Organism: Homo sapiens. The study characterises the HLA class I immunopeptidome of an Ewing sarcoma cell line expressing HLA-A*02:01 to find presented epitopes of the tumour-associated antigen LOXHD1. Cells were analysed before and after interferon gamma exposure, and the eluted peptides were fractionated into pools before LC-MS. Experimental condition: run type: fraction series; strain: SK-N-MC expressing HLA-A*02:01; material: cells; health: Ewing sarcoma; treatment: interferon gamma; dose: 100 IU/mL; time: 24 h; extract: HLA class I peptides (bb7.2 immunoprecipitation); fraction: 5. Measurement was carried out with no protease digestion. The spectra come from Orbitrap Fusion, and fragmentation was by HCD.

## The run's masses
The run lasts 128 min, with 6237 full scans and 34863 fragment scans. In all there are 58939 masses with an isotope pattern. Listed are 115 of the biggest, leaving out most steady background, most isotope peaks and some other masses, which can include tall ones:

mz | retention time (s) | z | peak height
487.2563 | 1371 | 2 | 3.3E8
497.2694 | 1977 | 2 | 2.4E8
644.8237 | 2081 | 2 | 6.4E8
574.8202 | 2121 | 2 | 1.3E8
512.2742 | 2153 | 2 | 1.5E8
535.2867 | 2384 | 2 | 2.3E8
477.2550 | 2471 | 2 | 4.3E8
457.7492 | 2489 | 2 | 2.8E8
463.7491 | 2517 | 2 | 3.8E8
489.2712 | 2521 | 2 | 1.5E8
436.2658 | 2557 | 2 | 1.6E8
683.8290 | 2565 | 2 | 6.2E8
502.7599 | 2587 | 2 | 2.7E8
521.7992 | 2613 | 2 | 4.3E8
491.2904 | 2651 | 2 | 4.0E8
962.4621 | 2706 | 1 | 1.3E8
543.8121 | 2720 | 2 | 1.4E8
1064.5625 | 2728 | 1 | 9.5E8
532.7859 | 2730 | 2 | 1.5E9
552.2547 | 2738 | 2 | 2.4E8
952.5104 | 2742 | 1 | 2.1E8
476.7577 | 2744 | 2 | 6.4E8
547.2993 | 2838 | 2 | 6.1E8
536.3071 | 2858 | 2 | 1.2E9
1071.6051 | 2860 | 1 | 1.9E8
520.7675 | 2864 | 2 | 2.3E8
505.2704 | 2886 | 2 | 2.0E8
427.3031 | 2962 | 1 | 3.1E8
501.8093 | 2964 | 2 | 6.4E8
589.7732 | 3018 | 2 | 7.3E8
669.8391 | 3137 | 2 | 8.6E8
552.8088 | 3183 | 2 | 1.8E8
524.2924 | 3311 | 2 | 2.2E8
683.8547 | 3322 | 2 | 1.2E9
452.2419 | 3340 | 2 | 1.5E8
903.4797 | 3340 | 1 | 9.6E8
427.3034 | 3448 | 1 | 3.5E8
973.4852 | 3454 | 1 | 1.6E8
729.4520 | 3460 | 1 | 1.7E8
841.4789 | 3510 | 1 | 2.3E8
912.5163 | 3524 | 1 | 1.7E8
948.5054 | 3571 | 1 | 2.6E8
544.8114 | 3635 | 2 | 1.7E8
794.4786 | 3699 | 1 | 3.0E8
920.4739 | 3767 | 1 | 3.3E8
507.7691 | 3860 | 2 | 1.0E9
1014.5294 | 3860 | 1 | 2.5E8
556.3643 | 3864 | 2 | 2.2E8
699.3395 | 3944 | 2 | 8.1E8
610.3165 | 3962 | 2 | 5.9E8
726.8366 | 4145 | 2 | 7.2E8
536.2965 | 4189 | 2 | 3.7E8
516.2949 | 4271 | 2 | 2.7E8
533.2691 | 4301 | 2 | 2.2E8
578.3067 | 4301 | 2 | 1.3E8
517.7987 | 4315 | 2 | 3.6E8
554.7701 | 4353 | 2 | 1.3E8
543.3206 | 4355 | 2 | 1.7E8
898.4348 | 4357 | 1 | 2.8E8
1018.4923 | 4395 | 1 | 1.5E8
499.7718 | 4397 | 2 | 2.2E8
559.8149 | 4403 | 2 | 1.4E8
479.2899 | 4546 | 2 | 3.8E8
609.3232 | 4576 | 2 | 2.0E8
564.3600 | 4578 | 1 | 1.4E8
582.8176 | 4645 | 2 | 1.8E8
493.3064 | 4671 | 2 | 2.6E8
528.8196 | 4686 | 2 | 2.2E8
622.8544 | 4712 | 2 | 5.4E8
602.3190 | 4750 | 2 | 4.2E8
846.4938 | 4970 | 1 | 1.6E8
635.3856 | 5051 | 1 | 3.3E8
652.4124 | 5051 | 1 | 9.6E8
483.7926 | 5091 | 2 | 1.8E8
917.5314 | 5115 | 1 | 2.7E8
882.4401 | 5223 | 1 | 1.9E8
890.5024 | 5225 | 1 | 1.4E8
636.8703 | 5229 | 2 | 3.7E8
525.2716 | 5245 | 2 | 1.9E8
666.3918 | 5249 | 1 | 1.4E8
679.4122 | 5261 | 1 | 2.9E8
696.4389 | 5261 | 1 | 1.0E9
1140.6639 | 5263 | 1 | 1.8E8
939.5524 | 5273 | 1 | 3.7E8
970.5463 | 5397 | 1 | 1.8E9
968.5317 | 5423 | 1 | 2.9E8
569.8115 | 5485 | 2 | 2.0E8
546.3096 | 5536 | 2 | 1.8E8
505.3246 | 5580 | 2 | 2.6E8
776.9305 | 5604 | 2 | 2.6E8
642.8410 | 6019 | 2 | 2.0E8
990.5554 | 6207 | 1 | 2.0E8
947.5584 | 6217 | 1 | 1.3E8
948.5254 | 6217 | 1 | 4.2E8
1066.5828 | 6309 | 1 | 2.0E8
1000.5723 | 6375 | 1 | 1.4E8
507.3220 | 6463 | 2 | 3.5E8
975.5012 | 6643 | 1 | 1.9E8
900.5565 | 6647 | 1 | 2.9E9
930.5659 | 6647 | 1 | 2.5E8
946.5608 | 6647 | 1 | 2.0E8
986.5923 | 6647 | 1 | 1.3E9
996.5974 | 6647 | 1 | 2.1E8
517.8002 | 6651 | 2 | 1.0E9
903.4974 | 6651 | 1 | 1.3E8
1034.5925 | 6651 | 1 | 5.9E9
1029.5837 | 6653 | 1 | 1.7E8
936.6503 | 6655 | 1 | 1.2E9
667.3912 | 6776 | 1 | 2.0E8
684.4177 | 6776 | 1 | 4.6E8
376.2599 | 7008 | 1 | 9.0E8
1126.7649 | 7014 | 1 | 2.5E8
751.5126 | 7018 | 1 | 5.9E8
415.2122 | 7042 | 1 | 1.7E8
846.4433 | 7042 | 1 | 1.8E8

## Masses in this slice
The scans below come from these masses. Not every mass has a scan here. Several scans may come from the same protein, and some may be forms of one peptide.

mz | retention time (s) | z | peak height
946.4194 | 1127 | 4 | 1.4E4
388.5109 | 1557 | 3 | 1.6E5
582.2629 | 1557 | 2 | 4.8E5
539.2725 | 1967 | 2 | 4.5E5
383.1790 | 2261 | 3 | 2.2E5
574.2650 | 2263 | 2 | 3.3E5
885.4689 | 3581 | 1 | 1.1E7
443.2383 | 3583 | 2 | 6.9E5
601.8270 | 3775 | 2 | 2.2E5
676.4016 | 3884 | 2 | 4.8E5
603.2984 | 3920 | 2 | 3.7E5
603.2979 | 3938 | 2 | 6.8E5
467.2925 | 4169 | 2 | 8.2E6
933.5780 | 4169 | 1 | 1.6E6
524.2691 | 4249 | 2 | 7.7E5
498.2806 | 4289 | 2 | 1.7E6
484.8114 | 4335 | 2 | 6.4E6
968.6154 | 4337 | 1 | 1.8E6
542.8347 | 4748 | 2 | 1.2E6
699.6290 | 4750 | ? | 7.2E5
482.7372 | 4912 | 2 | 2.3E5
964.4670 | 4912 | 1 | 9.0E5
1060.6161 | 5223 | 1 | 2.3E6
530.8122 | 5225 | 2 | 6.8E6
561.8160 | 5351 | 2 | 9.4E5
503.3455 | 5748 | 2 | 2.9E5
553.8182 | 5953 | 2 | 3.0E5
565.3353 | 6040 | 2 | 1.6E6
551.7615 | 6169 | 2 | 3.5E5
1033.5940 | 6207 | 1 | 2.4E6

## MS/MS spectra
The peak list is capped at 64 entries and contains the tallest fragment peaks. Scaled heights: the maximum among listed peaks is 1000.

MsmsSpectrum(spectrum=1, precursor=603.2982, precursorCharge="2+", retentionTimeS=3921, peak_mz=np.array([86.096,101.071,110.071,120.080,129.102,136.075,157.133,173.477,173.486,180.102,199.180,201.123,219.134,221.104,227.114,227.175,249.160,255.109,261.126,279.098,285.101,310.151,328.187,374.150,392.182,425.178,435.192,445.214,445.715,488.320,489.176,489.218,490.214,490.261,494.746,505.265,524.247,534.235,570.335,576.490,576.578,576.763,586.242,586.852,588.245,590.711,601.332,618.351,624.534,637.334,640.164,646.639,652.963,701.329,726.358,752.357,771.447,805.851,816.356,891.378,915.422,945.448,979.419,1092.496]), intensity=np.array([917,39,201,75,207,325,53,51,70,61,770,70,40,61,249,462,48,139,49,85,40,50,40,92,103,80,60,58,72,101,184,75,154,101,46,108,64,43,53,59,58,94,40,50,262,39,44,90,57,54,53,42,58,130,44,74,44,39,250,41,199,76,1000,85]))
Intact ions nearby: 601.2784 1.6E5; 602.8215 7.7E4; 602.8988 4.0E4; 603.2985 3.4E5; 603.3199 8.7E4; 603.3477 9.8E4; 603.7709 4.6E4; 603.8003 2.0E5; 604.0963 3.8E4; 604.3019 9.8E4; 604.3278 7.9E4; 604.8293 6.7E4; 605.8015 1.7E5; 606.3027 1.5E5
Proposed peptides:
1) IIYDIVDM(+15.99)HA: confident
Fragment ions: y2+ +HA = 227.114; y3+ +M(+15.99) = 374.150; y4+ +D = 489.176; y5+ +V = 588.245; y6+ +I = 701.329; y7+ +D = 816.356; y8+ +Y = 979.419; y8++ = 490.214; y9+ +I = 1092.496; b2+ +II = 227.175; b4+ +YD = 505.265; b5+ +I = 618.351; y3-CH4SO+ = 310.151; y4-CH4SO+ = 425.178; y5-CH4SO+ = 524.247; y6-CH4SO+ = 637.334; y7-CH4SO+ = 752.357; y8-CH4SO+ = 915.422; a2+ = 199.180; internal YD = 279.098; internal M(+15.99)H = 285.101; internal DIV = 328.187; internal IYD = 392.182; L/I immonium = 86.096; H immonium = 110.071; Y immonium = 136.075

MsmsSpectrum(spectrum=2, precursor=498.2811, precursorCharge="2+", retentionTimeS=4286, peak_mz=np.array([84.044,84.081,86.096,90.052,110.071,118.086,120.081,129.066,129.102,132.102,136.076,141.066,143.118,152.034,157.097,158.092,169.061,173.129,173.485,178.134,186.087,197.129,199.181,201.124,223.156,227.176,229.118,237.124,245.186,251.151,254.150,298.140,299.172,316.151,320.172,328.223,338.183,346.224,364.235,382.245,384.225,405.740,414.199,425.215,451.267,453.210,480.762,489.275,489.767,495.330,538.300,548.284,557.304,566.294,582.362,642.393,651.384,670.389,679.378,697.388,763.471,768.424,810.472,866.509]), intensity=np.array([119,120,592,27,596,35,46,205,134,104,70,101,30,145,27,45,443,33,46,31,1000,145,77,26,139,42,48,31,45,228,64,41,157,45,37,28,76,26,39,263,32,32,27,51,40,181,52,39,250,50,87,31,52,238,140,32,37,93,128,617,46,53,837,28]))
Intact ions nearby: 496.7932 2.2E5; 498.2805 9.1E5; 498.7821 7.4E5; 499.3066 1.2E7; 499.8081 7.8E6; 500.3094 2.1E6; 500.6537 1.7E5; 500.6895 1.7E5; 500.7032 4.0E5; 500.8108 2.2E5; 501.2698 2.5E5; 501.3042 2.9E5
Proposed peptides:
1) GQIDSIHLL: confident
Fragment ions: y1+ +L = 132.102; y2+ +L = 245.186; y3+ +H = 382.245; y4+ +I = 495.330; y5+ +S = 582.362; y6+ +D = 697.388; y7+ +I = 810.472; y7++ = 405.740; b2+ +GQ = 186.087; b3+ +I = 299.172; b4+ +D = 414.199; y2-H2O+ = 227.176; y3-H2O+ = 364.235; y6-H2O+ = 679.378; b2-NH3+ = 169.061; a2+ = 158.092; prec-H2O++ = 489.275; prec-NH3++ = 489.767; internal SI-CO = 173.129; internal SI = 201.124; internal IH-CO = 223.156; internal ID = 229.118; internal IH = 251.151; internal IDS-H2O = 298.140; internal IDS = 316.151; internal SIH-H2O = 320.172; internal SIH = 338.183; internal SIHL = 451.267; internal DSIH = 453.210; Q-NH3 immonium = 84.044; L/I immonium = 86.096; H immonium = 110.071

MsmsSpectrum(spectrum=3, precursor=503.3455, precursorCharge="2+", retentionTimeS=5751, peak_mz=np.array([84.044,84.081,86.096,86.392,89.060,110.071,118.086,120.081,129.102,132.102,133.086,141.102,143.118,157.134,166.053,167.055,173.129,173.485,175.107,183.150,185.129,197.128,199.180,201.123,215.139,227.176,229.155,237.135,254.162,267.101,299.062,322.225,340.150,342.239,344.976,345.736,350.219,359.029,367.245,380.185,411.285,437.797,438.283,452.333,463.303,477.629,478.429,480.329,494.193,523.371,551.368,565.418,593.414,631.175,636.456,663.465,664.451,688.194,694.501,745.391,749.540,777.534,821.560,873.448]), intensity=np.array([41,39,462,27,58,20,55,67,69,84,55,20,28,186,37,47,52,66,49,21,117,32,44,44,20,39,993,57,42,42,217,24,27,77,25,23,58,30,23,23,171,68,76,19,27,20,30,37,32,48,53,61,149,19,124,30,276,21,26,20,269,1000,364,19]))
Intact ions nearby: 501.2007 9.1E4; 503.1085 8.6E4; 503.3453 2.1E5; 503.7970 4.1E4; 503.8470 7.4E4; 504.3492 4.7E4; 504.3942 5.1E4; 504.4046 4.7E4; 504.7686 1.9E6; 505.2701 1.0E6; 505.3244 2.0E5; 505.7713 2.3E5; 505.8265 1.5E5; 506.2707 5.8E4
Proposed peptides:
1) ALPRLLLPL: probable
Fragment ions: y1+ +L = 132.102; y2+ +P = 229.155; y3+ +L = 342.239; y7+ = 821.560; y7++ = 411.285; b2+ +AL = 185.129; b4+ +PR = 438.283; b5+ +L = 551.368; b6+ +L = 664.451; b7+ +L = 777.534; b8++ +P = 437.797; a2+ = 157.134; a5+ = 523.371; a6+ = 636.456; a7+ = 749.540; internal LL-CO = 199.180; internal LL = 227.176; internal PR = 254.162; internal LPR = 367.245; internal LPRL = 480.329; internal PRLLL = 593.414; L/I immonium = 86.096

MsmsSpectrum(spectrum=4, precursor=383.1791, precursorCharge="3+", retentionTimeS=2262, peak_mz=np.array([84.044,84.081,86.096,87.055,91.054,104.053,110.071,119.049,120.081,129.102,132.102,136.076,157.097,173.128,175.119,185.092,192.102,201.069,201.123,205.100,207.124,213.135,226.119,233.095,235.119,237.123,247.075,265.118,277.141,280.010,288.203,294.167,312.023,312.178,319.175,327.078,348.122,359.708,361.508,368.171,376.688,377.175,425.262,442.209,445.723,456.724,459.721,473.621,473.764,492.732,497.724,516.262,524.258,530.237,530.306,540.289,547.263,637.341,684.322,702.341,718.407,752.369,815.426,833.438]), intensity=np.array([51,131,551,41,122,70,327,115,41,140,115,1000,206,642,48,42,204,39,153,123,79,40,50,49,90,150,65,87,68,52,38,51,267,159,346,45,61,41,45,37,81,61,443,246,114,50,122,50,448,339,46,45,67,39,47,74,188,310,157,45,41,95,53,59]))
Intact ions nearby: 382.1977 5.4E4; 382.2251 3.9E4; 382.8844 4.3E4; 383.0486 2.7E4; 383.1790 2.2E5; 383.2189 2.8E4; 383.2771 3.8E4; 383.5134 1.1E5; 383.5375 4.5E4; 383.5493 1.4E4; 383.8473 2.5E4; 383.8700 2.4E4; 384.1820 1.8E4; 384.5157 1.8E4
Proposed peptides:
1) YTMDPDHRL: confident
Fragment ions: y1+ +L = 132.102; y2+ +R = 288.203; y3+ +H = 425.262; y3++ = 213.135; y4+ +D = 540.289; y5+ +P = 637.341; y5++ = 319.175; y6+ +D = 752.369; y6++ = 376.688; y7++ +M = 442.209; y8++ +T = 492.732; b2+ +YT = 265.118; y6-NH3++ = 368.171; a2+ = 237.123; prec-H2O+++ = 377.175; internal TM-CO = 205.100; internal TM = 233.095; internal MD = 247.075; internal HR = 294.167; internal TMD = 348.122; L/I immonium = 86.096; M immonium = 104.053; H immonium = 110.071; Y immonium = 136.076

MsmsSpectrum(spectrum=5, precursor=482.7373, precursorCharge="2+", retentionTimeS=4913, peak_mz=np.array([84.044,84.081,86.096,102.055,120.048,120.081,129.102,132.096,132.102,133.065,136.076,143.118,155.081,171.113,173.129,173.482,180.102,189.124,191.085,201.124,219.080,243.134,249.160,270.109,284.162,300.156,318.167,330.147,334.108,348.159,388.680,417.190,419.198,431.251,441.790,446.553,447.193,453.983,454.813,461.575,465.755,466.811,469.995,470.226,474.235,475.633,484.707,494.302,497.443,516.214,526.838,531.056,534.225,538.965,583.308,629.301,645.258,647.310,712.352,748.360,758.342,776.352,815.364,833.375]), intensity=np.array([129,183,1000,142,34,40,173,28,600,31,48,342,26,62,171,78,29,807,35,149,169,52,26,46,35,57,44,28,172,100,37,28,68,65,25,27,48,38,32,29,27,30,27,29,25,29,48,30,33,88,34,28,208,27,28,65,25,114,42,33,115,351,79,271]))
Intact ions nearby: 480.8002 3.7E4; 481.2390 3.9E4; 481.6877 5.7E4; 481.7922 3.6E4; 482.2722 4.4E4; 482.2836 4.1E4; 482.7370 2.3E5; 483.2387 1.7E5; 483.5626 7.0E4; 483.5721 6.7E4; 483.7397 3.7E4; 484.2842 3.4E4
Proposed peptides:
1) SLM(+15.99)ADLEGL: confident
Fragment ions: y1+ +L = 132.102; y2+ +G = 189.124; y3+ +E = 318.167; y4+ +L = 431.251; b2+ +SL = 201.124; b3+ +M(+15.99) = 348.159; b4+ +A = 419.198; b5+ +D = 534.225; b6+ +L = 647.310; b7+ +E = 776.352; b8+ +G = 833.375; y2-H2O+ = 171.113; y3-H2O+ = 300.156; b3-CH4SO+ = 284.162; b3-H2O+ = 330.147; b5-CH4SO+ = 470.226; b5-H2O+ = 516.214; b6-CH4SO+ = 583.308; b6-H2O+ = 629.301; b7-CH4SO+ = 712.352; b7-H2O+ = 758.342; b8-H2O+ = 815.364; a2+ = 173.129; a7+ = 748.360; internal M(+15.99)A-CO = 191.085; internal M(+15.99)A = 219.080; internal LE = 243.134; internal M(+15.99)AD = 334.108; internal LM(+15.99)AD = 447.193; E-H2O immonium = 84.044; L/I immonium = 86.096; E immonium = 102.055

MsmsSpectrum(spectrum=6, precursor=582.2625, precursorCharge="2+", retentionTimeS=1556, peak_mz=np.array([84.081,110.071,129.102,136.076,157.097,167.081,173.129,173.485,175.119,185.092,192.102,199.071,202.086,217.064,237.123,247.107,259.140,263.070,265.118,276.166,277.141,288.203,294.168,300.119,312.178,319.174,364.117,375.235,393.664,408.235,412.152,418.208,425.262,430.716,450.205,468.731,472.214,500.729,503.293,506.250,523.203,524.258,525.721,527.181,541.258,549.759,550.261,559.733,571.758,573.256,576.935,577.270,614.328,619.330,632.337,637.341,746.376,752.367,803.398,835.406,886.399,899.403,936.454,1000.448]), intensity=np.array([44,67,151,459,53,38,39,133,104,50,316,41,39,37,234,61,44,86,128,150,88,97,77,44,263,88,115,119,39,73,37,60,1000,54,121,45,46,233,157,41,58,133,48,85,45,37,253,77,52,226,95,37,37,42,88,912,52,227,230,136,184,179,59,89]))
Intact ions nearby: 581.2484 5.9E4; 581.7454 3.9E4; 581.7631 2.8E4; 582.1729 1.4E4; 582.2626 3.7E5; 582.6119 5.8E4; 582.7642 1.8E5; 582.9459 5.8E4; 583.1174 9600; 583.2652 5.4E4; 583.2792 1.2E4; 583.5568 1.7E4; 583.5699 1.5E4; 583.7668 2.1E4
Relative to scan 4, the neutral mass is about 15.99 Da heavier. The peaks in common include scan 4's b2+, y2+, y3+, y5+, y5++ and y6+. Moved by the same mass, divided by the ion's charge: scan 4's y7++ to 450.205, y8++ to 500.729.
Proposed peptides:
1) YTM(+15.99)DPDHRL: confident
Fragment ions: y2+ +RL = 288.203; y3+ +H = 425.262; y5+ +PD = 637.341; y5++ = 319.174; y6+ +D = 752.367; y7+ +M(+15.99) = 899.403; y7++ = 450.205; y8+ +T = 1000.448; y8++ = 500.729; b2+ +YT = 265.118; b3+ +M(+15.99) = 412.152; b4+ +D = 527.181; y3-NH3+ = 408.235; y5-H2O+ = 619.330; y7-CH4SO+ = 835.406; y7-CH4SO++ = 418.208; y8-CH4SO+ = 936.454; y8-CH4SO++ = 468.731; b2-H2O+ = 247.107; a2+ = 237.123; prec-CH4SO++ = 550.261; prec-H2O++ = 573.256; internal M(+15.99)D = 263.070; internal HR = 294.168; internal TM(+15.99)D = 364.117; internal PDHR = 506.250; H immonium = 110.071; Y immonium = 136.076

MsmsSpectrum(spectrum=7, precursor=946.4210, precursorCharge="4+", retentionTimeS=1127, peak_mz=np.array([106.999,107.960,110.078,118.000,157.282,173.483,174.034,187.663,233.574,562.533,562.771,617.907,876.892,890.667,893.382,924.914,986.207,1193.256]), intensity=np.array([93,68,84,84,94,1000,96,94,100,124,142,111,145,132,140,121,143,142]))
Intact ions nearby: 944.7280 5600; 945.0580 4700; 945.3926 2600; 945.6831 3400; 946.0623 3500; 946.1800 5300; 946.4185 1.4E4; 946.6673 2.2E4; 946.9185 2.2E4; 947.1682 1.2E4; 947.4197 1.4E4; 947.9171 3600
Proposed peptides: no reliable match

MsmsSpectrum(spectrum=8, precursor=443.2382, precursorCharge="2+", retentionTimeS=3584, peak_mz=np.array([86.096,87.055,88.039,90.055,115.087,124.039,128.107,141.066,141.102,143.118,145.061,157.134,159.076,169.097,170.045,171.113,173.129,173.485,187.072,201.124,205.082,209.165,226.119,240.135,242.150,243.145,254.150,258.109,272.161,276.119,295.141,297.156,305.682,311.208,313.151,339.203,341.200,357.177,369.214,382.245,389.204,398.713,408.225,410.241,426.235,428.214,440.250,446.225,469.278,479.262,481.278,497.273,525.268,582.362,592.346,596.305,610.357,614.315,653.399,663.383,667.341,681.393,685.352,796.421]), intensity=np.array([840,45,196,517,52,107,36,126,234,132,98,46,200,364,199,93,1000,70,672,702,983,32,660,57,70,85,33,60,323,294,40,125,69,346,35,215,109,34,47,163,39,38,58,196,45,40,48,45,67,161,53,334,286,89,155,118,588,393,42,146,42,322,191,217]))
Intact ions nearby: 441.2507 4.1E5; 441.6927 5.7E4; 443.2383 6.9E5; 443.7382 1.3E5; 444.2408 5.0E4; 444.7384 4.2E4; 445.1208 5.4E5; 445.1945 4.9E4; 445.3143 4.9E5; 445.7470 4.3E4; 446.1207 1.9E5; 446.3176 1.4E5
Proposed peptides:
1) SLAPAGIADA: confident
Fragment ions: y1+ +A = 90.055; y2+ +D = 205.082; y3+ +A = 276.119; y4+ +I = 389.204; y5+ +G = 446.225; y7+ +PA = 614.315; y8+ +A = 685.352; b2+ +SL = 201.124; b3+ +A = 272.161; b4+ +P = 369.214; b5+ +A = 440.250; b6+ +G = 497.273; b7+ +I = 610.357; b8+ +A = 681.393; b9+ +D = 796.421; y2-H2O+ = 187.072; y3-H2O+ = 258.109; y5-H2O+ = 428.214; y7-H2O+ = 596.305; y8-H2O+ = 667.341; b3-H2O+ = 254.150; b6-H2O+ = 479.262; b7-H2O+ = 592.346; b8-H2O+ = 663.383; a2+ = 173.129; a6+ = 469.278; a7+ = 582.362; a8+ = 653.399; internal AP-CO = 141.102; internal GI-CO = 143.118; internal AP = 169.097; internal GI = 171.113; internal PAG = 226.119; internal APA = 240.135; internal AGI = 242.150; internal APAG = 297.156; internal PAGI = 339.203; internal GIAD = 357.177; internal PAGIA = 410.241; internal PAGIAD = 525.268; L/I immonium = 86.096; D immonium = 88.039

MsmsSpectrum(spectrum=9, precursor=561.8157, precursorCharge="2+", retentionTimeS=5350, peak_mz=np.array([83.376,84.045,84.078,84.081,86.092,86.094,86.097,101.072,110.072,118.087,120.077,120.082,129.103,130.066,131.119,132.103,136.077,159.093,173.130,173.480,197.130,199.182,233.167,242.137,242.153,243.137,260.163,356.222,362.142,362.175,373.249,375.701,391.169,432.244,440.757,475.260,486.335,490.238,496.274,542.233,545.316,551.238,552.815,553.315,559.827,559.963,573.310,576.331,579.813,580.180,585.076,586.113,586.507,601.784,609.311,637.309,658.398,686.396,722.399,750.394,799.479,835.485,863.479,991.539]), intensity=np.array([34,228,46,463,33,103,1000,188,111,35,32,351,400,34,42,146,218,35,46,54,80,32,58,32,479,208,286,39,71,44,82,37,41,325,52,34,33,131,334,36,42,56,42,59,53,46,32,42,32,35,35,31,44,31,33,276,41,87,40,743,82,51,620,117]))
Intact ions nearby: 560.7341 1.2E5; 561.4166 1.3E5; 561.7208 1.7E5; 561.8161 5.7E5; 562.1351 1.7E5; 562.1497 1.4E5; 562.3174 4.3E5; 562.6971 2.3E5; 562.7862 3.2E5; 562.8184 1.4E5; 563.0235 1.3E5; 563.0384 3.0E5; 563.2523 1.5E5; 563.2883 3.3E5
Proposed peptides:
1) KM(+15.99)DVFLLQL: confident
Fragment ions: y1+ +L = 132.103; y2+ +Q = 260.163; y3+ +L = 373.249; y4+ +L = 486.335; b3+ +KM(+15.99)D = 391.169; b4+ +V = 490.238; b5+ +F = 637.309; b6+ +L = 750.394; b6++ = 375.701; b7+ +L = 863.479; b7++ = 432.244; b8+ +Q = 991.539; b8++ = 496.274; y2-H2O+ = 242.153; y2-NH3+ = 243.137; y3-NH3+ = 356.222; b5-CH4SO+ = 573.310; b6-CH4SO+ = 686.396; b7-CH4SO+ = 799.479; a5+ = 609.311; a6+ = 722.399; a7+ = 835.485; prec-H2O++ = 552.815; internal M(+15.99)DV = 362.142; internal DVF = 362.175; internal DVFL = 475.260; Q-NH3 immonium = 84.045; K-NH3 immonium = 84.081; L/I immonium = 86.097; Q immonium = 101.072; F immonium = 120.082

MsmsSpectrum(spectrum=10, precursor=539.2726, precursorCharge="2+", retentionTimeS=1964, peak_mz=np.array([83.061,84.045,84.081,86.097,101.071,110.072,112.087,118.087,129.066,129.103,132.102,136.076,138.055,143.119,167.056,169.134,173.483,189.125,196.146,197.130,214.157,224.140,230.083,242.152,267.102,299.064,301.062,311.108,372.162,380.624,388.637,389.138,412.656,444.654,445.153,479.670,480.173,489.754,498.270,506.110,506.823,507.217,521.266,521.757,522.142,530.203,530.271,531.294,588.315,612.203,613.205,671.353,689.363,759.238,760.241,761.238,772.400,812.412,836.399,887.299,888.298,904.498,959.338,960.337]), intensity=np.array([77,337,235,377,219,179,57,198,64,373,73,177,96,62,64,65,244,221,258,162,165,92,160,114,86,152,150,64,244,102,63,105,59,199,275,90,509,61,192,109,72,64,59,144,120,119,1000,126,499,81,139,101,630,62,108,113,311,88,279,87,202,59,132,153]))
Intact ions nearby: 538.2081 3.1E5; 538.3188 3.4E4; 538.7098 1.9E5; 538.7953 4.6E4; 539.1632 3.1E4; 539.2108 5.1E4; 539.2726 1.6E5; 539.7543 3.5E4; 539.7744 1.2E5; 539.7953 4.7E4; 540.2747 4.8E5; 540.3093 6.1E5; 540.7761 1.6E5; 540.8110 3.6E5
Proposed peptides:
1) QLM(+15.99)TGGREGL: confident
Fragment ions: y1+ +L = 132.102; y2+ +G = 189.125; y5+ +GRE = 531.294; y6+ +G = 588.315; y7+ +T = 689.363; y8+ +M(+15.99) = 836.399; b2+ +QL = 242.152; y7-H2O+ = 671.353; y8-CH4SO+ = 772.400; b2-H2O+ = 224.140; b3-NH3+ = 372.162; a1+ = 101.071; a2+ = 214.157; prec-H2O++ = 530.271; E-H2O immonium = 84.045; L/I immonium = 86.097; R-NH3 immonium = 112.087

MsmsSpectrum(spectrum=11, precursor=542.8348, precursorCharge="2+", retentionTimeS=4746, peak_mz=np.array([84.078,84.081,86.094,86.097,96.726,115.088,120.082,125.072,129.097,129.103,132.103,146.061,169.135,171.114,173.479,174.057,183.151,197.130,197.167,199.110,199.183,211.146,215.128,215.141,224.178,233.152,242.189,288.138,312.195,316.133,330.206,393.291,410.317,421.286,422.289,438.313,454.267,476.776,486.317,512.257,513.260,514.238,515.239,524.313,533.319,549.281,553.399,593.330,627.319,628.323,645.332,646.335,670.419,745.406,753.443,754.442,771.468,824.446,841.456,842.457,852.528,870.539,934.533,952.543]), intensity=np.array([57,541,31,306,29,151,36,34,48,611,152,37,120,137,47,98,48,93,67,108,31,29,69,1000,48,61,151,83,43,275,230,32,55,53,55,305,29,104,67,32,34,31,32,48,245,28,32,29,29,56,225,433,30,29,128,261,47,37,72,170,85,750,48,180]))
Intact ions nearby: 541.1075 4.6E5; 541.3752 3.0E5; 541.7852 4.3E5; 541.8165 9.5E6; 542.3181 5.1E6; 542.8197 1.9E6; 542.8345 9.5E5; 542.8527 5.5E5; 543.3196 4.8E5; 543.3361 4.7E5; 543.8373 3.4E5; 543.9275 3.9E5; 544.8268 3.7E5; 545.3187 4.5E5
Proposed peptides:
1) KLLDSITVPV: probable
Fragment ions: y2+ +PV = 215.141; b2+ +KL = 242.189; b6+ = 670.419; b7+ +T = 771.468; b8+ +V = 870.539; y2-H2O+ = 197.130; b2-H2O+ = 224.178; b7-NH3+ = 754.442; b8-H2O+ = 852.528; K-NH3 immonium = 84.081; L/I immonium = 86.097

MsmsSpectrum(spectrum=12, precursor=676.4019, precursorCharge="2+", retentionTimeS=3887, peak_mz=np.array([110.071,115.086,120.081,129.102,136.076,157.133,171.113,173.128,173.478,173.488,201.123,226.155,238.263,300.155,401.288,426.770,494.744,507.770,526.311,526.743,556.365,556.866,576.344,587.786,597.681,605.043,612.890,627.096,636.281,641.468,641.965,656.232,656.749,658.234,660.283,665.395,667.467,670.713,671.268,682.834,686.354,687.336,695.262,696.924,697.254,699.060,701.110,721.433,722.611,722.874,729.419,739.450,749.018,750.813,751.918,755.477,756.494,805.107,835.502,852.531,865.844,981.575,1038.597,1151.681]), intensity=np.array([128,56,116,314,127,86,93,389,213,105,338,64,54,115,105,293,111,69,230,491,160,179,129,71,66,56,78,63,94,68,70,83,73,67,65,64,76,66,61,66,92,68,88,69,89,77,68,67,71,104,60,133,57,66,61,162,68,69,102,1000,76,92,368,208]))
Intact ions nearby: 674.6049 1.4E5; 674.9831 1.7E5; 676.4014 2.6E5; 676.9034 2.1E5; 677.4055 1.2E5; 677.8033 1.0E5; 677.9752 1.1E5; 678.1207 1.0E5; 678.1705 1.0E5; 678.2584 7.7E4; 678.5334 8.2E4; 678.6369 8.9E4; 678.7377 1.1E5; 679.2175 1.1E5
Proposed peptides:
1) SLLGEPPKEIRL: confident
Fragment ions: y3+ +IRL = 401.288; y6+ +PKE = 755.477; y7+ +P = 852.531; y7++ = 426.770; y8+ +E = 981.575; y9+ +G = 1038.597; y10+ +L = 1151.681; y10++ = 576.344; b2+ +SL = 201.123; y7-NH3+ = 835.502; a2+ = 173.128; internal LGE = 300.155; internal PPKEIR = 721.433

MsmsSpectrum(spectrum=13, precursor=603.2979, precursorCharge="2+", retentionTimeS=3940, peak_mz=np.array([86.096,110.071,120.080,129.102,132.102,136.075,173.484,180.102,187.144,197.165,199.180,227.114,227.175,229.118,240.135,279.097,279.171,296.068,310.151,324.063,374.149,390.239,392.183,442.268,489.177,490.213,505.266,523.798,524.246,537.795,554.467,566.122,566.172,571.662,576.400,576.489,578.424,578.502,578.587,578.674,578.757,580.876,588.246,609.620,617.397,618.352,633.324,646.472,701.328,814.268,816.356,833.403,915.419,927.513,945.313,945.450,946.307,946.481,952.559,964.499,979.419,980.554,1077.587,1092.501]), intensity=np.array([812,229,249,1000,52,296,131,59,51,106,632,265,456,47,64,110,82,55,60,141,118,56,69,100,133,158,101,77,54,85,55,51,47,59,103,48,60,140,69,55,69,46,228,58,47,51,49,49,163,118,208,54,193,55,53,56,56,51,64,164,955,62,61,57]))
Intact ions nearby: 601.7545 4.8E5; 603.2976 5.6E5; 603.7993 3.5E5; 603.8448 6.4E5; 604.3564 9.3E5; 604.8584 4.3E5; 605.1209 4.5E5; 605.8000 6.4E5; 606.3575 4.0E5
Same precursor as scan 1 and at about the same time. The peaks in common include that scan's y3+, y4+, y5+, y6+, y7+, y8+, y8++ and y9+.
Proposed peptides:
1) IIYDIVDM(+15.99)HA: confident
Fragment ions: y2+ +HA = 227.114; y3+ +M(+15.99) = 374.149; y4+ +D = 489.177; y5+ +V = 588.246; y6+ +I = 701.328; y7+ +D = 816.356; y8+ +Y = 979.419; y8++ = 490.213; y9+ +I = 1092.501; b2+ +II = 227.175; b3+ +Y = 390.239; b4+ +D = 505.266; b5+ +I = 618.352; y3-CH4SO+ = 310.151; y5-CH4SO+ = 524.246; y8-CH4SO+ = 915.419; a2+ = 199.180; internal DI = 229.118; internal YD = 279.097; internal IYD = 392.183; L/I immonium = 86.096; H immonium = 110.071; Y immonium = 136.075
Likely also present: KIAEKIDEFL, 2+, precursor 603.34. Ions: y1+ = 132.102; y2+ = 279.171; b4+ = 442.268; b8+ = 927.513; y8+ = 964.499; y9+ = 1077.587

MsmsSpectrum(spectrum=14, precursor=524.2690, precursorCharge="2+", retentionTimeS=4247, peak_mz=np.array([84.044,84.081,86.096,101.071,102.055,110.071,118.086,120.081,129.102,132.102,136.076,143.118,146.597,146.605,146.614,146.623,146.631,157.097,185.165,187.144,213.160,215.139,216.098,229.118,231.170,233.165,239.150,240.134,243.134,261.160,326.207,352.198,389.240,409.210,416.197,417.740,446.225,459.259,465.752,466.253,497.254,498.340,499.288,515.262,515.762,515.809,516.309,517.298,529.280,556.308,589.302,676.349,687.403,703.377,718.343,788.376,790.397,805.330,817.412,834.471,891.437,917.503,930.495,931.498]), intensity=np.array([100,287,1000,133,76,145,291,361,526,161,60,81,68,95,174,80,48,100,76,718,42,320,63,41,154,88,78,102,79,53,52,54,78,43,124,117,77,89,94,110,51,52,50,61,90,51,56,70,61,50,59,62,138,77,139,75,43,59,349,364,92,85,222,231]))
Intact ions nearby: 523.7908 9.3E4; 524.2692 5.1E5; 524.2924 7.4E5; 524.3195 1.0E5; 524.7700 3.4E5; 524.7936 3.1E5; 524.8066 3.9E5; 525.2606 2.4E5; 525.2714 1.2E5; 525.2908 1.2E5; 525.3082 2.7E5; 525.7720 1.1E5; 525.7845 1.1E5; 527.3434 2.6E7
Proposed peptides:
1) GVTNFIHM(+15.99)L: confident
Fragment ions: y1+ +L = 132.102; y3+ +HM(+15.99) = 416.197; y4+ +I = 529.280; y5+ +F = 676.349; y6+ +N = 790.397; y7+ +T = 891.437; y7++ = 446.225; b2+ +GV = 157.097; y2-CH4SO+ = 215.139; y3-CH4SO+ = 352.198; b3-H2O+ = 240.134; a2+ = 129.102; prec-H2O++ = 515.262; L/I immonium = 86.096; H immonium = 110.071; F immonium = 120.081

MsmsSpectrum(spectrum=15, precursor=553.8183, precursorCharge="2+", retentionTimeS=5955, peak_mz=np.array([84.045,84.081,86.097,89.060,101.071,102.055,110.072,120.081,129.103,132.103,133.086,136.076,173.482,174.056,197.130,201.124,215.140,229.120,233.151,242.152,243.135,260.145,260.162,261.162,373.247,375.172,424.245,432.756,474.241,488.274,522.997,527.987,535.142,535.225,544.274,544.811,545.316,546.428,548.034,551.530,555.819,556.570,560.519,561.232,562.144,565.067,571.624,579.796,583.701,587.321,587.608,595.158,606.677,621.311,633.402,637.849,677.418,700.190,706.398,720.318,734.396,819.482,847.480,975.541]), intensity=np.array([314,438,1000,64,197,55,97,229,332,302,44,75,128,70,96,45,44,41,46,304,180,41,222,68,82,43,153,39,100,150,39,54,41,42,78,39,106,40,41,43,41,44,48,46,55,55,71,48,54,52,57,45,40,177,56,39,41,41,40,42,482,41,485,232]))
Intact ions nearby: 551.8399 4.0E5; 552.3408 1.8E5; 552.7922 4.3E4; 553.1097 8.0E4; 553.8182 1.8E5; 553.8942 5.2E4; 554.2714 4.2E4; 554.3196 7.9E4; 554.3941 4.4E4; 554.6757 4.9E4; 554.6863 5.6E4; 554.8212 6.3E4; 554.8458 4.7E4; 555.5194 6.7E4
Relative to scan 9, this peptide measures about 15.99 Da lighter. Shared peaks include that scan's y1+, y2+ and y3+. Shifted by that mass: that scan's b3+ to 375.172, b4+ to 474.241, b5+ to 621.311, b6+ to 734.396, b7+ to 847.480.
Proposed peptides:
1) KMDVFLLQL: confident
Fragment ions: y1+ +L = 132.103; y2+ +Q = 260.162; y3+ +L = 373.247; y5+ +FL = 633.402; b2+ +KM = 260.145; b3+ +D = 375.172; b4+ +V = 474.241; b5+ +F = 621.311; b6+ +L = 734.396; b7+ +L = 847.480; b7++ = 424.245; b8+ +Q = 975.541; b8++ = 488.274; y2-H2O+ = 242.152; y2-NH3+ = 243.135; a6+ = 706.398; a7+ = 819.482; prec-H2O++ = 544.811; internal FL = 261.162; Q-NH3 immonium = 84.045; K-NH3 immonium = 84.081; L/I immonium = 86.097; Q immonium = 101.071; F immonium = 120.081

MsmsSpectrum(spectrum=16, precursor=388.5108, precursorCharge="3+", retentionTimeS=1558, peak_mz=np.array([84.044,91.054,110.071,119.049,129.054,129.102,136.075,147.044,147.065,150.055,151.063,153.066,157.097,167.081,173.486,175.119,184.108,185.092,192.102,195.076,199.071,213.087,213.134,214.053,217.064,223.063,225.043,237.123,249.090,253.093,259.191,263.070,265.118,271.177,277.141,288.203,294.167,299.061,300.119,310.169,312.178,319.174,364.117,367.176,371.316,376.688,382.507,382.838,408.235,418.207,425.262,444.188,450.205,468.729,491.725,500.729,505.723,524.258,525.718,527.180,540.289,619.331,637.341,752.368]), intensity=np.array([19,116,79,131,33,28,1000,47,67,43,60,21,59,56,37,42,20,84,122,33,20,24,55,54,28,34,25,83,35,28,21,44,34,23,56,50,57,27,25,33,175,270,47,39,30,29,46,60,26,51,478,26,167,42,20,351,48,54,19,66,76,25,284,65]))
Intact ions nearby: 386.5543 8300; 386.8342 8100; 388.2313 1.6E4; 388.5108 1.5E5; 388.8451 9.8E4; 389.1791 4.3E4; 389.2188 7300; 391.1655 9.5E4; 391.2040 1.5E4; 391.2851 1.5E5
Same neutral mass as scan 6, at another charge and at about the same time. Shared peaks include that scan's b4+, y2+, y3+, y5+, y5++, y6+, y7++ and y8++.
Proposed peptides:
1) YTM(+15.99)DPDHRL: confident
Fragment ions: y2+ +RL = 288.203; y3+ +H = 425.262; y3++ = 213.134; y4+ +D = 540.289; y5+ +P = 637.341; y5++ = 319.174; y6+ +D = 752.368; y6++ = 376.688; y7++ +M(+15.99) = 450.205; y8++ +T = 500.729; b2+ +YT = 265.118; b4+ +M(+15.99)D = 527.180; y2-NH3+ = 271.177; y3-NH3+ = 408.235; y5-H2O+ = 619.331; y5-H2O++ = 310.169; y7-CH4SO++ = 418.207; y8-CH4SO++ = 468.729; y8-H2O++ = 491.725; a2+ = 237.123; prec-CH4SO+++ = 367.176; prec-H2O+++ = 382.507; prec-NH3+++ = 382.838; internal DP-CO = 185.092; internal DP = 213.087; internal TM(+15.99) = 249.090; internal DH = 253.093; internal M(+15.99)D = 263.070; internal HR = 294.167; internal TM(+15.99)D = 364.117; H immonium = 110.071; Y immonium = 136.075

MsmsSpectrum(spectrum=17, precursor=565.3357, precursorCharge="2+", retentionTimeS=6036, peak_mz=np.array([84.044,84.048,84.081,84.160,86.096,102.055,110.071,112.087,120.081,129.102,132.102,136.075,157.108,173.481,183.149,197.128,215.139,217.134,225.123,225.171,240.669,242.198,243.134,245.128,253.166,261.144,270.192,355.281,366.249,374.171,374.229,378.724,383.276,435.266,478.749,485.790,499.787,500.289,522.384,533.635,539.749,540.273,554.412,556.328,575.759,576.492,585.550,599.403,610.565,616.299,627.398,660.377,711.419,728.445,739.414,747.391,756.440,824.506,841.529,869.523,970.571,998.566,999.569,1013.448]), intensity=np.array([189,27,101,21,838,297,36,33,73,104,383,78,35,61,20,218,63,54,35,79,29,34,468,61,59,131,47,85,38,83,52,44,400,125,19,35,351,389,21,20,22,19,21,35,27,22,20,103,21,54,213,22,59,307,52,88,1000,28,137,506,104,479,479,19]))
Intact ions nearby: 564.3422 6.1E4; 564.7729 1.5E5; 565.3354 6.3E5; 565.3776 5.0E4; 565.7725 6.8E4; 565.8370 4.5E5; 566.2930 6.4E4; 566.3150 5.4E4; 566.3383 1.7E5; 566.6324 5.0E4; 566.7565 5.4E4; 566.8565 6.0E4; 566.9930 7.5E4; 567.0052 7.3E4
Proposed peptides:
1) RLLPFELEI: confident
Fragment ions: y1+ +I = 132.102; y2+ +E = 261.144; y3+ +L = 374.229; y6+ +PFE = 747.391; b2+ +RL = 270.192; b3+ +L = 383.276; b4++ +P = 240.669; b5+ +F = 627.398; b6+ +E = 756.440; b6++ = 378.724; b7+ +L = 869.523; b7++ = 435.266; b8+ +E = 998.566; b8++ = 499.787; y2-H2O+ = 243.134; b2-NH3+ = 253.166; b3-NH3+ = 366.249; b6-NH3+ = 739.414; a2+ = 242.198; a3+ = 355.281; a5+ = 599.403; a6+ = 728.445; a7+ = 841.529; a8+ = 970.571; prec-H2O++ = 556.328; internal PF-CO = 217.134; internal PF = 245.128; internal PFE = 374.171; internal PFELE = 616.299; E-H2O immonium = 84.044; L/I immonium = 86.096; E immonium = 102.055; R-NH3 immonium = 112.087; F immonium = 120.081; b8++ isotope = 500.289; b8+ isotope = 999.569

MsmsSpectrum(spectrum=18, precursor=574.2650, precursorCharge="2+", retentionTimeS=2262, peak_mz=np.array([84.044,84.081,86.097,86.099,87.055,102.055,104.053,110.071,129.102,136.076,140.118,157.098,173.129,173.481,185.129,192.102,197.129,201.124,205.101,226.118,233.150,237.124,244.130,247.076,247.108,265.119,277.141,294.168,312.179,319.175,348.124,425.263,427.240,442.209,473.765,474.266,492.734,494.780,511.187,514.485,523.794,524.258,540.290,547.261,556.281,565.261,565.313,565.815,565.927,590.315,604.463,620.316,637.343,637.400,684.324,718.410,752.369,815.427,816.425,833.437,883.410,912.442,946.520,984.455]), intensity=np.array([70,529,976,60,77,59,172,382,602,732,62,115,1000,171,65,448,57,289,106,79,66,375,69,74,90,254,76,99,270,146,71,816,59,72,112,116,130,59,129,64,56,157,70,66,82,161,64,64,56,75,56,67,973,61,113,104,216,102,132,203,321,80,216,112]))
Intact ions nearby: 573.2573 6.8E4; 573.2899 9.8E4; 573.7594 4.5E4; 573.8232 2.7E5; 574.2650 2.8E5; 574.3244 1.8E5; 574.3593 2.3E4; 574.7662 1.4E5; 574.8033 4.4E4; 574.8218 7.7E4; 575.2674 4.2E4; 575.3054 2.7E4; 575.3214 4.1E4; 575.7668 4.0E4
Same neutral mass as scan 4, at another charge and at about the same time. Recurring here: scan 4's b2+, y3+, y4+, y5+, y5++, y6+, y7++ and y8++.
Proposed peptides:
1) YTMDPDHRL: confident
Fragment ions: y3+ +HRL = 425.263; y4+ +D = 540.290; y5+ +P = 637.343; y5++ = 319.175; y6+ +D = 752.369; y7+ +M = 883.410; y7++ = 442.209; y8+ +T = 984.455; y8++ = 492.734; b2+ +YT = 265.119; b4+ +MD = 511.187; y5-NH3+ = 620.316; b2-H2O+ = 247.108; a2+ = 237.124; prec-H2O++ = 565.261; internal MD = 247.076; internal HR = 294.168; internal TMD = 348.124; L/I immonium = 86.097; M immonium = 104.053; H immonium = 110.071; Y immonium = 136.076

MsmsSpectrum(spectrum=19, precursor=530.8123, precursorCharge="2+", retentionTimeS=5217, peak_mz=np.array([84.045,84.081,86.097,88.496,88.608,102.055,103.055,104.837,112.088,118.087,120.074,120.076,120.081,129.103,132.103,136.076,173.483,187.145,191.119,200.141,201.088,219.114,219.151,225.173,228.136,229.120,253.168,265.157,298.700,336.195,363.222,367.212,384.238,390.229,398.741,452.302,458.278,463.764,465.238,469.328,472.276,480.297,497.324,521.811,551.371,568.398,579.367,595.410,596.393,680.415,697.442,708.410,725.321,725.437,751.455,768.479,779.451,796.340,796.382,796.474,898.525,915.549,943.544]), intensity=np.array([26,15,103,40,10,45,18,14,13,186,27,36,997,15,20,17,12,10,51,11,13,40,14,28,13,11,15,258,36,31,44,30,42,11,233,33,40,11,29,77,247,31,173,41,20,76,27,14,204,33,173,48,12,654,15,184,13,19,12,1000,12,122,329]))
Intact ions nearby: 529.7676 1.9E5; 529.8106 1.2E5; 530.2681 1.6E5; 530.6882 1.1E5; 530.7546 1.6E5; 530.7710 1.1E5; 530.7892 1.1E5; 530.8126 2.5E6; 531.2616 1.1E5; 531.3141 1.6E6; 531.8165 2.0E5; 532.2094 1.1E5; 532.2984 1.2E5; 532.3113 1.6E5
Proposed peptides:
1) RLNLVEAFV: confident
Fragment ions: y1+ +V = 118.087; y2+ +F = 265.157; y3+ +A = 336.195; y4+ +E = 465.238; b3+ +RLN = 384.238; b4+ +L = 497.324; b5+ +V = 596.393; b5++ = 298.700; b6+ +E = 725.437; b6++ = 363.222; b7+ +A = 796.474; b7++ = 398.741; b8+ +F = 943.544; b8++ = 472.276; b2-NH3+ = 253.168; b3-NH3+ = 367.212; b4-NH3+ = 480.297; b5-NH3+ = 579.367; b6-NH3+ = 708.410; b7-NH3+ = 779.451; b7-NH3++ = 390.229; b8-NH3++ = 463.764; a4+ = 469.328; a5+ = 568.398; a6+ = 697.442; a7+ = 768.479; a8+ = 915.549; prec-H2O++ = 521.811; internal AF-CO = 191.119; internal LN-CO = 200.141; internal EA = 201.088; internal AF = 219.114; internal LN = 228.136; internal VE = 229.120; E-H2O immonium = 84.045; L/I immonium = 86.097; E immonium = 102.055; R-NH3 immonium = 112.088; F immonium = 120.081

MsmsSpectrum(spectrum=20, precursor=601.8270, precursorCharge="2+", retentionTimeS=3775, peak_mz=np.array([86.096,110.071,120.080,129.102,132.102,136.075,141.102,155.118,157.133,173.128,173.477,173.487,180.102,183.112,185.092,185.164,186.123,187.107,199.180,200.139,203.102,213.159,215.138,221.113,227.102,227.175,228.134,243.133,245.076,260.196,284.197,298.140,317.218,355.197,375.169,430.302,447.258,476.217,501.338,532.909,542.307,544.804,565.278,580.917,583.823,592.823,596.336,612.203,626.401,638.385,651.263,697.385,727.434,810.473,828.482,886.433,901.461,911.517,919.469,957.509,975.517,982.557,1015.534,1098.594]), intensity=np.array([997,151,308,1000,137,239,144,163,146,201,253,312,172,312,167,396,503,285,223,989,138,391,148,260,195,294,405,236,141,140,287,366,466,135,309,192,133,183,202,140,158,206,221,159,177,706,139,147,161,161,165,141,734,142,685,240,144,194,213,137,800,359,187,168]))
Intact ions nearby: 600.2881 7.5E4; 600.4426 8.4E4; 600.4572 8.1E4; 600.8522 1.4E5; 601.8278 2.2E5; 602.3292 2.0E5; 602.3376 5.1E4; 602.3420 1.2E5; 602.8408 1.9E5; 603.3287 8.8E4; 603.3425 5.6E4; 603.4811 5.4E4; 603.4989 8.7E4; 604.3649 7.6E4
Proposed peptides:
1) NLM(+15.99)TPEALGKL: confident
Fragment ions: y1+ +L = 132.102; y2+ +K = 260.196; y3+ +G = 317.218; y4+ +L = 430.302; y5+ +A = 501.338; y7+ +PE = 727.434; y8+ +T = 828.482; y9+ +M(+15.99) = 975.517; y10++ +L = 544.804; b2+ +NL = 228.134; b3+ +M(+15.99) = 375.169; b4+ +T = 476.217; b8+ = 886.433; y8-H2O+ = 810.473; y9-CH4SO+ = 911.517; y9-H2O+ = 957.509; a2+ = 200.139; prec-H2O++ = 592.823; internal GK = 186.123; internal PE = 227.102; internal PEA = 298.140; internal PEALGK = 596.336; L/I immonium = 86.096

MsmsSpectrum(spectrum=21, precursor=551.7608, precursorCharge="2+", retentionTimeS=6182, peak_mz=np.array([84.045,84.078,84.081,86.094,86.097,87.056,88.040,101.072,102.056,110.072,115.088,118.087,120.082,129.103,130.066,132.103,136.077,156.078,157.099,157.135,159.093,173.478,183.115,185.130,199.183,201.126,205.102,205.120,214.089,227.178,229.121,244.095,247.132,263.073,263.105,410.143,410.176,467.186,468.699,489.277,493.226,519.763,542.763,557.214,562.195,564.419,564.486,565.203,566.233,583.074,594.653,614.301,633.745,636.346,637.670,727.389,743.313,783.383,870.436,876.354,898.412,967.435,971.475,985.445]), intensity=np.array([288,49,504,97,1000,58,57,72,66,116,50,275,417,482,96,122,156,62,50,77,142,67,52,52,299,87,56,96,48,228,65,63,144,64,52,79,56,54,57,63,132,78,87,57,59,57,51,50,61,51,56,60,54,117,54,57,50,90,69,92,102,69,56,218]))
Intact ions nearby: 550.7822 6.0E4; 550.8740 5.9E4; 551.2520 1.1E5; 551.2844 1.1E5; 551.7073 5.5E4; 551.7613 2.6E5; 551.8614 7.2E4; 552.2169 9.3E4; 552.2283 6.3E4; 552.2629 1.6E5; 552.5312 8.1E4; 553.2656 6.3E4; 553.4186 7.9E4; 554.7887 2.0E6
Proposed peptides:
1) ILFDFM(+15.99)DSV: confident
Fragment ions: y1+ +V = 118.087; y2+ +S = 205.120; y4+ +M(+15.99)D = 467.186; y7+ +FDF = 876.354; b2+ +IL = 227.178; b4+ +FD = 489.277; b5+ +F = 636.346; b6+ +M(+15.99) = 783.383; b7+ +D = 898.412; b8+ +S = 985.445; b8-H2O+ = 967.435; a2+ = 199.183; prec-CH4SO++ = 519.763; prec-H2O++ = 542.763; internal M(+15.99)D = 263.073; internal FD = 263.105; internal DFM(+15.99) = 410.143; internal FDF = 410.176; internal FDFM(+15.99) = 557.214; L/I immonium = 86.097; D immonium = 88.040; F immonium = 120.082

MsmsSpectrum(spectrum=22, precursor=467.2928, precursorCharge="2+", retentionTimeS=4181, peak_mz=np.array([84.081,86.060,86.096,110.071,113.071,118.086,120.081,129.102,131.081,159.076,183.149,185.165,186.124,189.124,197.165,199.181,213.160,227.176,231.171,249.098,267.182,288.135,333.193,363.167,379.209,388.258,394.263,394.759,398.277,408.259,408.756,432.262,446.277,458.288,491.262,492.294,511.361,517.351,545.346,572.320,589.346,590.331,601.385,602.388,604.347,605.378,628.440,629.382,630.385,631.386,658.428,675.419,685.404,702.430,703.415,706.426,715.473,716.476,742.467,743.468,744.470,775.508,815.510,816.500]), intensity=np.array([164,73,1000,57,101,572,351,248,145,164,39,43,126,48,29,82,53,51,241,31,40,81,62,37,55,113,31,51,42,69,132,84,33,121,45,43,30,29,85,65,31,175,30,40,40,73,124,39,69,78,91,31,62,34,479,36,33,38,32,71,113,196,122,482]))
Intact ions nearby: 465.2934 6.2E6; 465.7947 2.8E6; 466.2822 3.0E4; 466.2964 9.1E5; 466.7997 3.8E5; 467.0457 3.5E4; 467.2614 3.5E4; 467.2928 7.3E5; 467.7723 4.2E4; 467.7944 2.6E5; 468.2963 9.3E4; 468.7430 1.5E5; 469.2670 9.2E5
Proposed peptides:
1) GTFGKVILV: confident
Fragment ions: y1+ +V = 118.086; y2+ +L = 231.171; y6+ = 628.440; y7+ +F = 775.508; y7++ = 388.258; b2+ +GT = 159.076; b4+ +FG = 363.167; b5+ +K = 491.262; b6+ +V = 590.331; b7+ +I = 703.415; b8+ +L = 816.500; b8++ = 408.756; y2-H2O+ = 213.160; b3-H2O+ = 288.135; b6-H2O+ = 572.320; b7-H2O+ = 685.404; a2+ = 131.081; a7+ = 675.419; prec-H2O++ = 458.288; internal GK = 186.124; internal IL-CO = 199.181; internal IL = 227.176; internal FGK = 333.193; internal GKVI = 398.277; internal FGKV = 432.262; K-NH3 immonium = 84.081; L/I immonium = 86.096; F immonium = 120.081

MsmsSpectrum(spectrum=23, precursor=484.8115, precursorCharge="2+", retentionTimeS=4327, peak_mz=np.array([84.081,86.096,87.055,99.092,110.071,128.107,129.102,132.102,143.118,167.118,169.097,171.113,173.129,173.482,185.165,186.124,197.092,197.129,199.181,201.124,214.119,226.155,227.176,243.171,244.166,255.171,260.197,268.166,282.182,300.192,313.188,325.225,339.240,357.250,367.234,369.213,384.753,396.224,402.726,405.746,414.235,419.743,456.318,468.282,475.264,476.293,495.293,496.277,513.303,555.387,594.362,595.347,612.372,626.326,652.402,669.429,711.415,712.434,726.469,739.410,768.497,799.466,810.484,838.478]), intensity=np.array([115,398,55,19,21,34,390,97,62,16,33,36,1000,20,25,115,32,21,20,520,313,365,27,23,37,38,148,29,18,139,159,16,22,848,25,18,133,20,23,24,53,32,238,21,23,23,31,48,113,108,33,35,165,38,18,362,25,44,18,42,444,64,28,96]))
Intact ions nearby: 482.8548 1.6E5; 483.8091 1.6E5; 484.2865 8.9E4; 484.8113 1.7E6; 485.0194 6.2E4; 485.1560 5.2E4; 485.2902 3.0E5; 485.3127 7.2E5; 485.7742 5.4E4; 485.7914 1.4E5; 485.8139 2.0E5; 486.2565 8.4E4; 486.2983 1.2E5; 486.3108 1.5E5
Proposed peptides:
1) SLVNVVPKL: confident
Fragment ions: y1+ +L = 132.102; y2+ +K = 260.197; y3+ +P = 357.250; y4+ +V = 456.318; y5+ +V = 555.387; y6+ +N = 669.429; y7+ +V = 768.497; y7++ = 384.753; b2+ +SL = 201.124; b3+ +V = 300.192; b4+ +N = 414.235; b5+ +V = 513.303; b6+ +V = 612.372; y2-NH3+ = 243.171; y3-H2O+ = 339.240; y6-NH3+ = 652.402; b3-H2O+ = 282.182; b4-H2O+ = 396.224; b5-H2O+ = 495.293; b5-NH3+ = 496.277; b6-H2O+ = 594.362; b6-NH3+ = 595.347; a2+ = 173.129; prec-NH3++ = 476.293; internal VN-CO = 186.124; internal VP = 197.129; internal VN = 214.119; internal PK = 226.155; internal VNV = 313.188; internal VPK = 325.225; K-NH3 immonium = 84.081; L/I immonium = 86.096; N immonium = 87.055

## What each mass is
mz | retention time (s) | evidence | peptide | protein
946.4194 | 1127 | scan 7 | unknown | -
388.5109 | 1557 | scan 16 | YTM(+15.99)DPDHRL | AP3B1
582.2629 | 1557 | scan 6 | YTM(+15.99)DPDHRL | AP3B1
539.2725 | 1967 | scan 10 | QLM(+15.99)TGGREGL | STAG1
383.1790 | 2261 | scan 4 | YTMDPDHRL | AP3B1
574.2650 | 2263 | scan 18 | YTMDPDHRL | AP3B1
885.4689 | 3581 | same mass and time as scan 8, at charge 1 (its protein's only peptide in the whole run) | SLAPAGIADA | CENPN (rests on one peptide)
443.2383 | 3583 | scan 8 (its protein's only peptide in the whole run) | SLAPAGIADA | CENPN (rests on one peptide)
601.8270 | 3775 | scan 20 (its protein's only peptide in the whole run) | NLM(+15.99)TPEALGKL | EXOC8 (rests on one peptide)
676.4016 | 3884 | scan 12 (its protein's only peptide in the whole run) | SLLGEPPKEIRL | RAVER2 (rests on one peptide)
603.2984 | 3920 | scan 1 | IIYDIVDM(+15.99)HA | STAG1
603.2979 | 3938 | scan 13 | IIYDIVDM(+15.99)HA | STAG1
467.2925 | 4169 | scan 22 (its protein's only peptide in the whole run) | GTFGKVILV | AKT2 (or a close relative) (rests on one peptide)
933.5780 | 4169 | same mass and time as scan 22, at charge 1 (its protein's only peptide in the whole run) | GTFGKVILV | AKT2 (or a close relative) (rests on one peptide)
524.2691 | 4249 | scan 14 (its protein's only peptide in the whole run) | GVTNFIHM(+15.99)L | FOXRED2 (rests on one peptide)
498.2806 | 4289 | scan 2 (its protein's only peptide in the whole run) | GQIDSIHLL | ATG2B (rests on one peptide)
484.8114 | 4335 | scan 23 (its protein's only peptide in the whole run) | SLVNVVPKL | CDK5 (rests on one peptide)
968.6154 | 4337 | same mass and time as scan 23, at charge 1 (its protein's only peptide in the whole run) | SLVNVVPKL | CDK5 (rests on one peptide)
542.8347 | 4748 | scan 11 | KLLDSITVPV | AP3B1
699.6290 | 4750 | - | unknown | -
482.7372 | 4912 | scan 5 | SLM(+15.99)ADLEGL | AP3B1
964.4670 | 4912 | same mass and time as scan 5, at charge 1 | SLM(+15.99)ADLEGL | AP3B1
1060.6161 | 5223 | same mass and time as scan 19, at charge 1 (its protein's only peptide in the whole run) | RLNLVEAFV | MSH2 (rests on one peptide)
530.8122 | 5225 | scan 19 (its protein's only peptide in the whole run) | RLNLVEAFV | MSH2 (rests on one peptide)
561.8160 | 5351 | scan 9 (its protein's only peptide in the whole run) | KM(+15.99)DVFLLQL | NYNRIN (rests on one peptide)
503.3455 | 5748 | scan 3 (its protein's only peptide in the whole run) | ALPRLLLPL | FZD2 (rests on one peptide)
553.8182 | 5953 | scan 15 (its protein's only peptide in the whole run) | KMDVFLLQL | NYNRIN (rests on one peptide)
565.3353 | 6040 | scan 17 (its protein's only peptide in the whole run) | RLLPFELEI | TMEM164 (rests on one peptide)
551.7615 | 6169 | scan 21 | ILFDFM(+15.99)DSV | PPP2R5A
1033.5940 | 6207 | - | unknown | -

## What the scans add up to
- Scans 1, 10 and 13: 2 peptides of Cohesin subunit SA-1 (STAG1, Q8WVM7). These scans cover residues 805-814 and 876-885 of its 1258 residues.
- Scans 4, 5, 6, 11, 16 and 18: 3 peptides of AP-3 complex subunit beta-1 (AP3B1, O00203). These scans cover residues 291-299, 485-494 and 841-849 of its 1094 residues.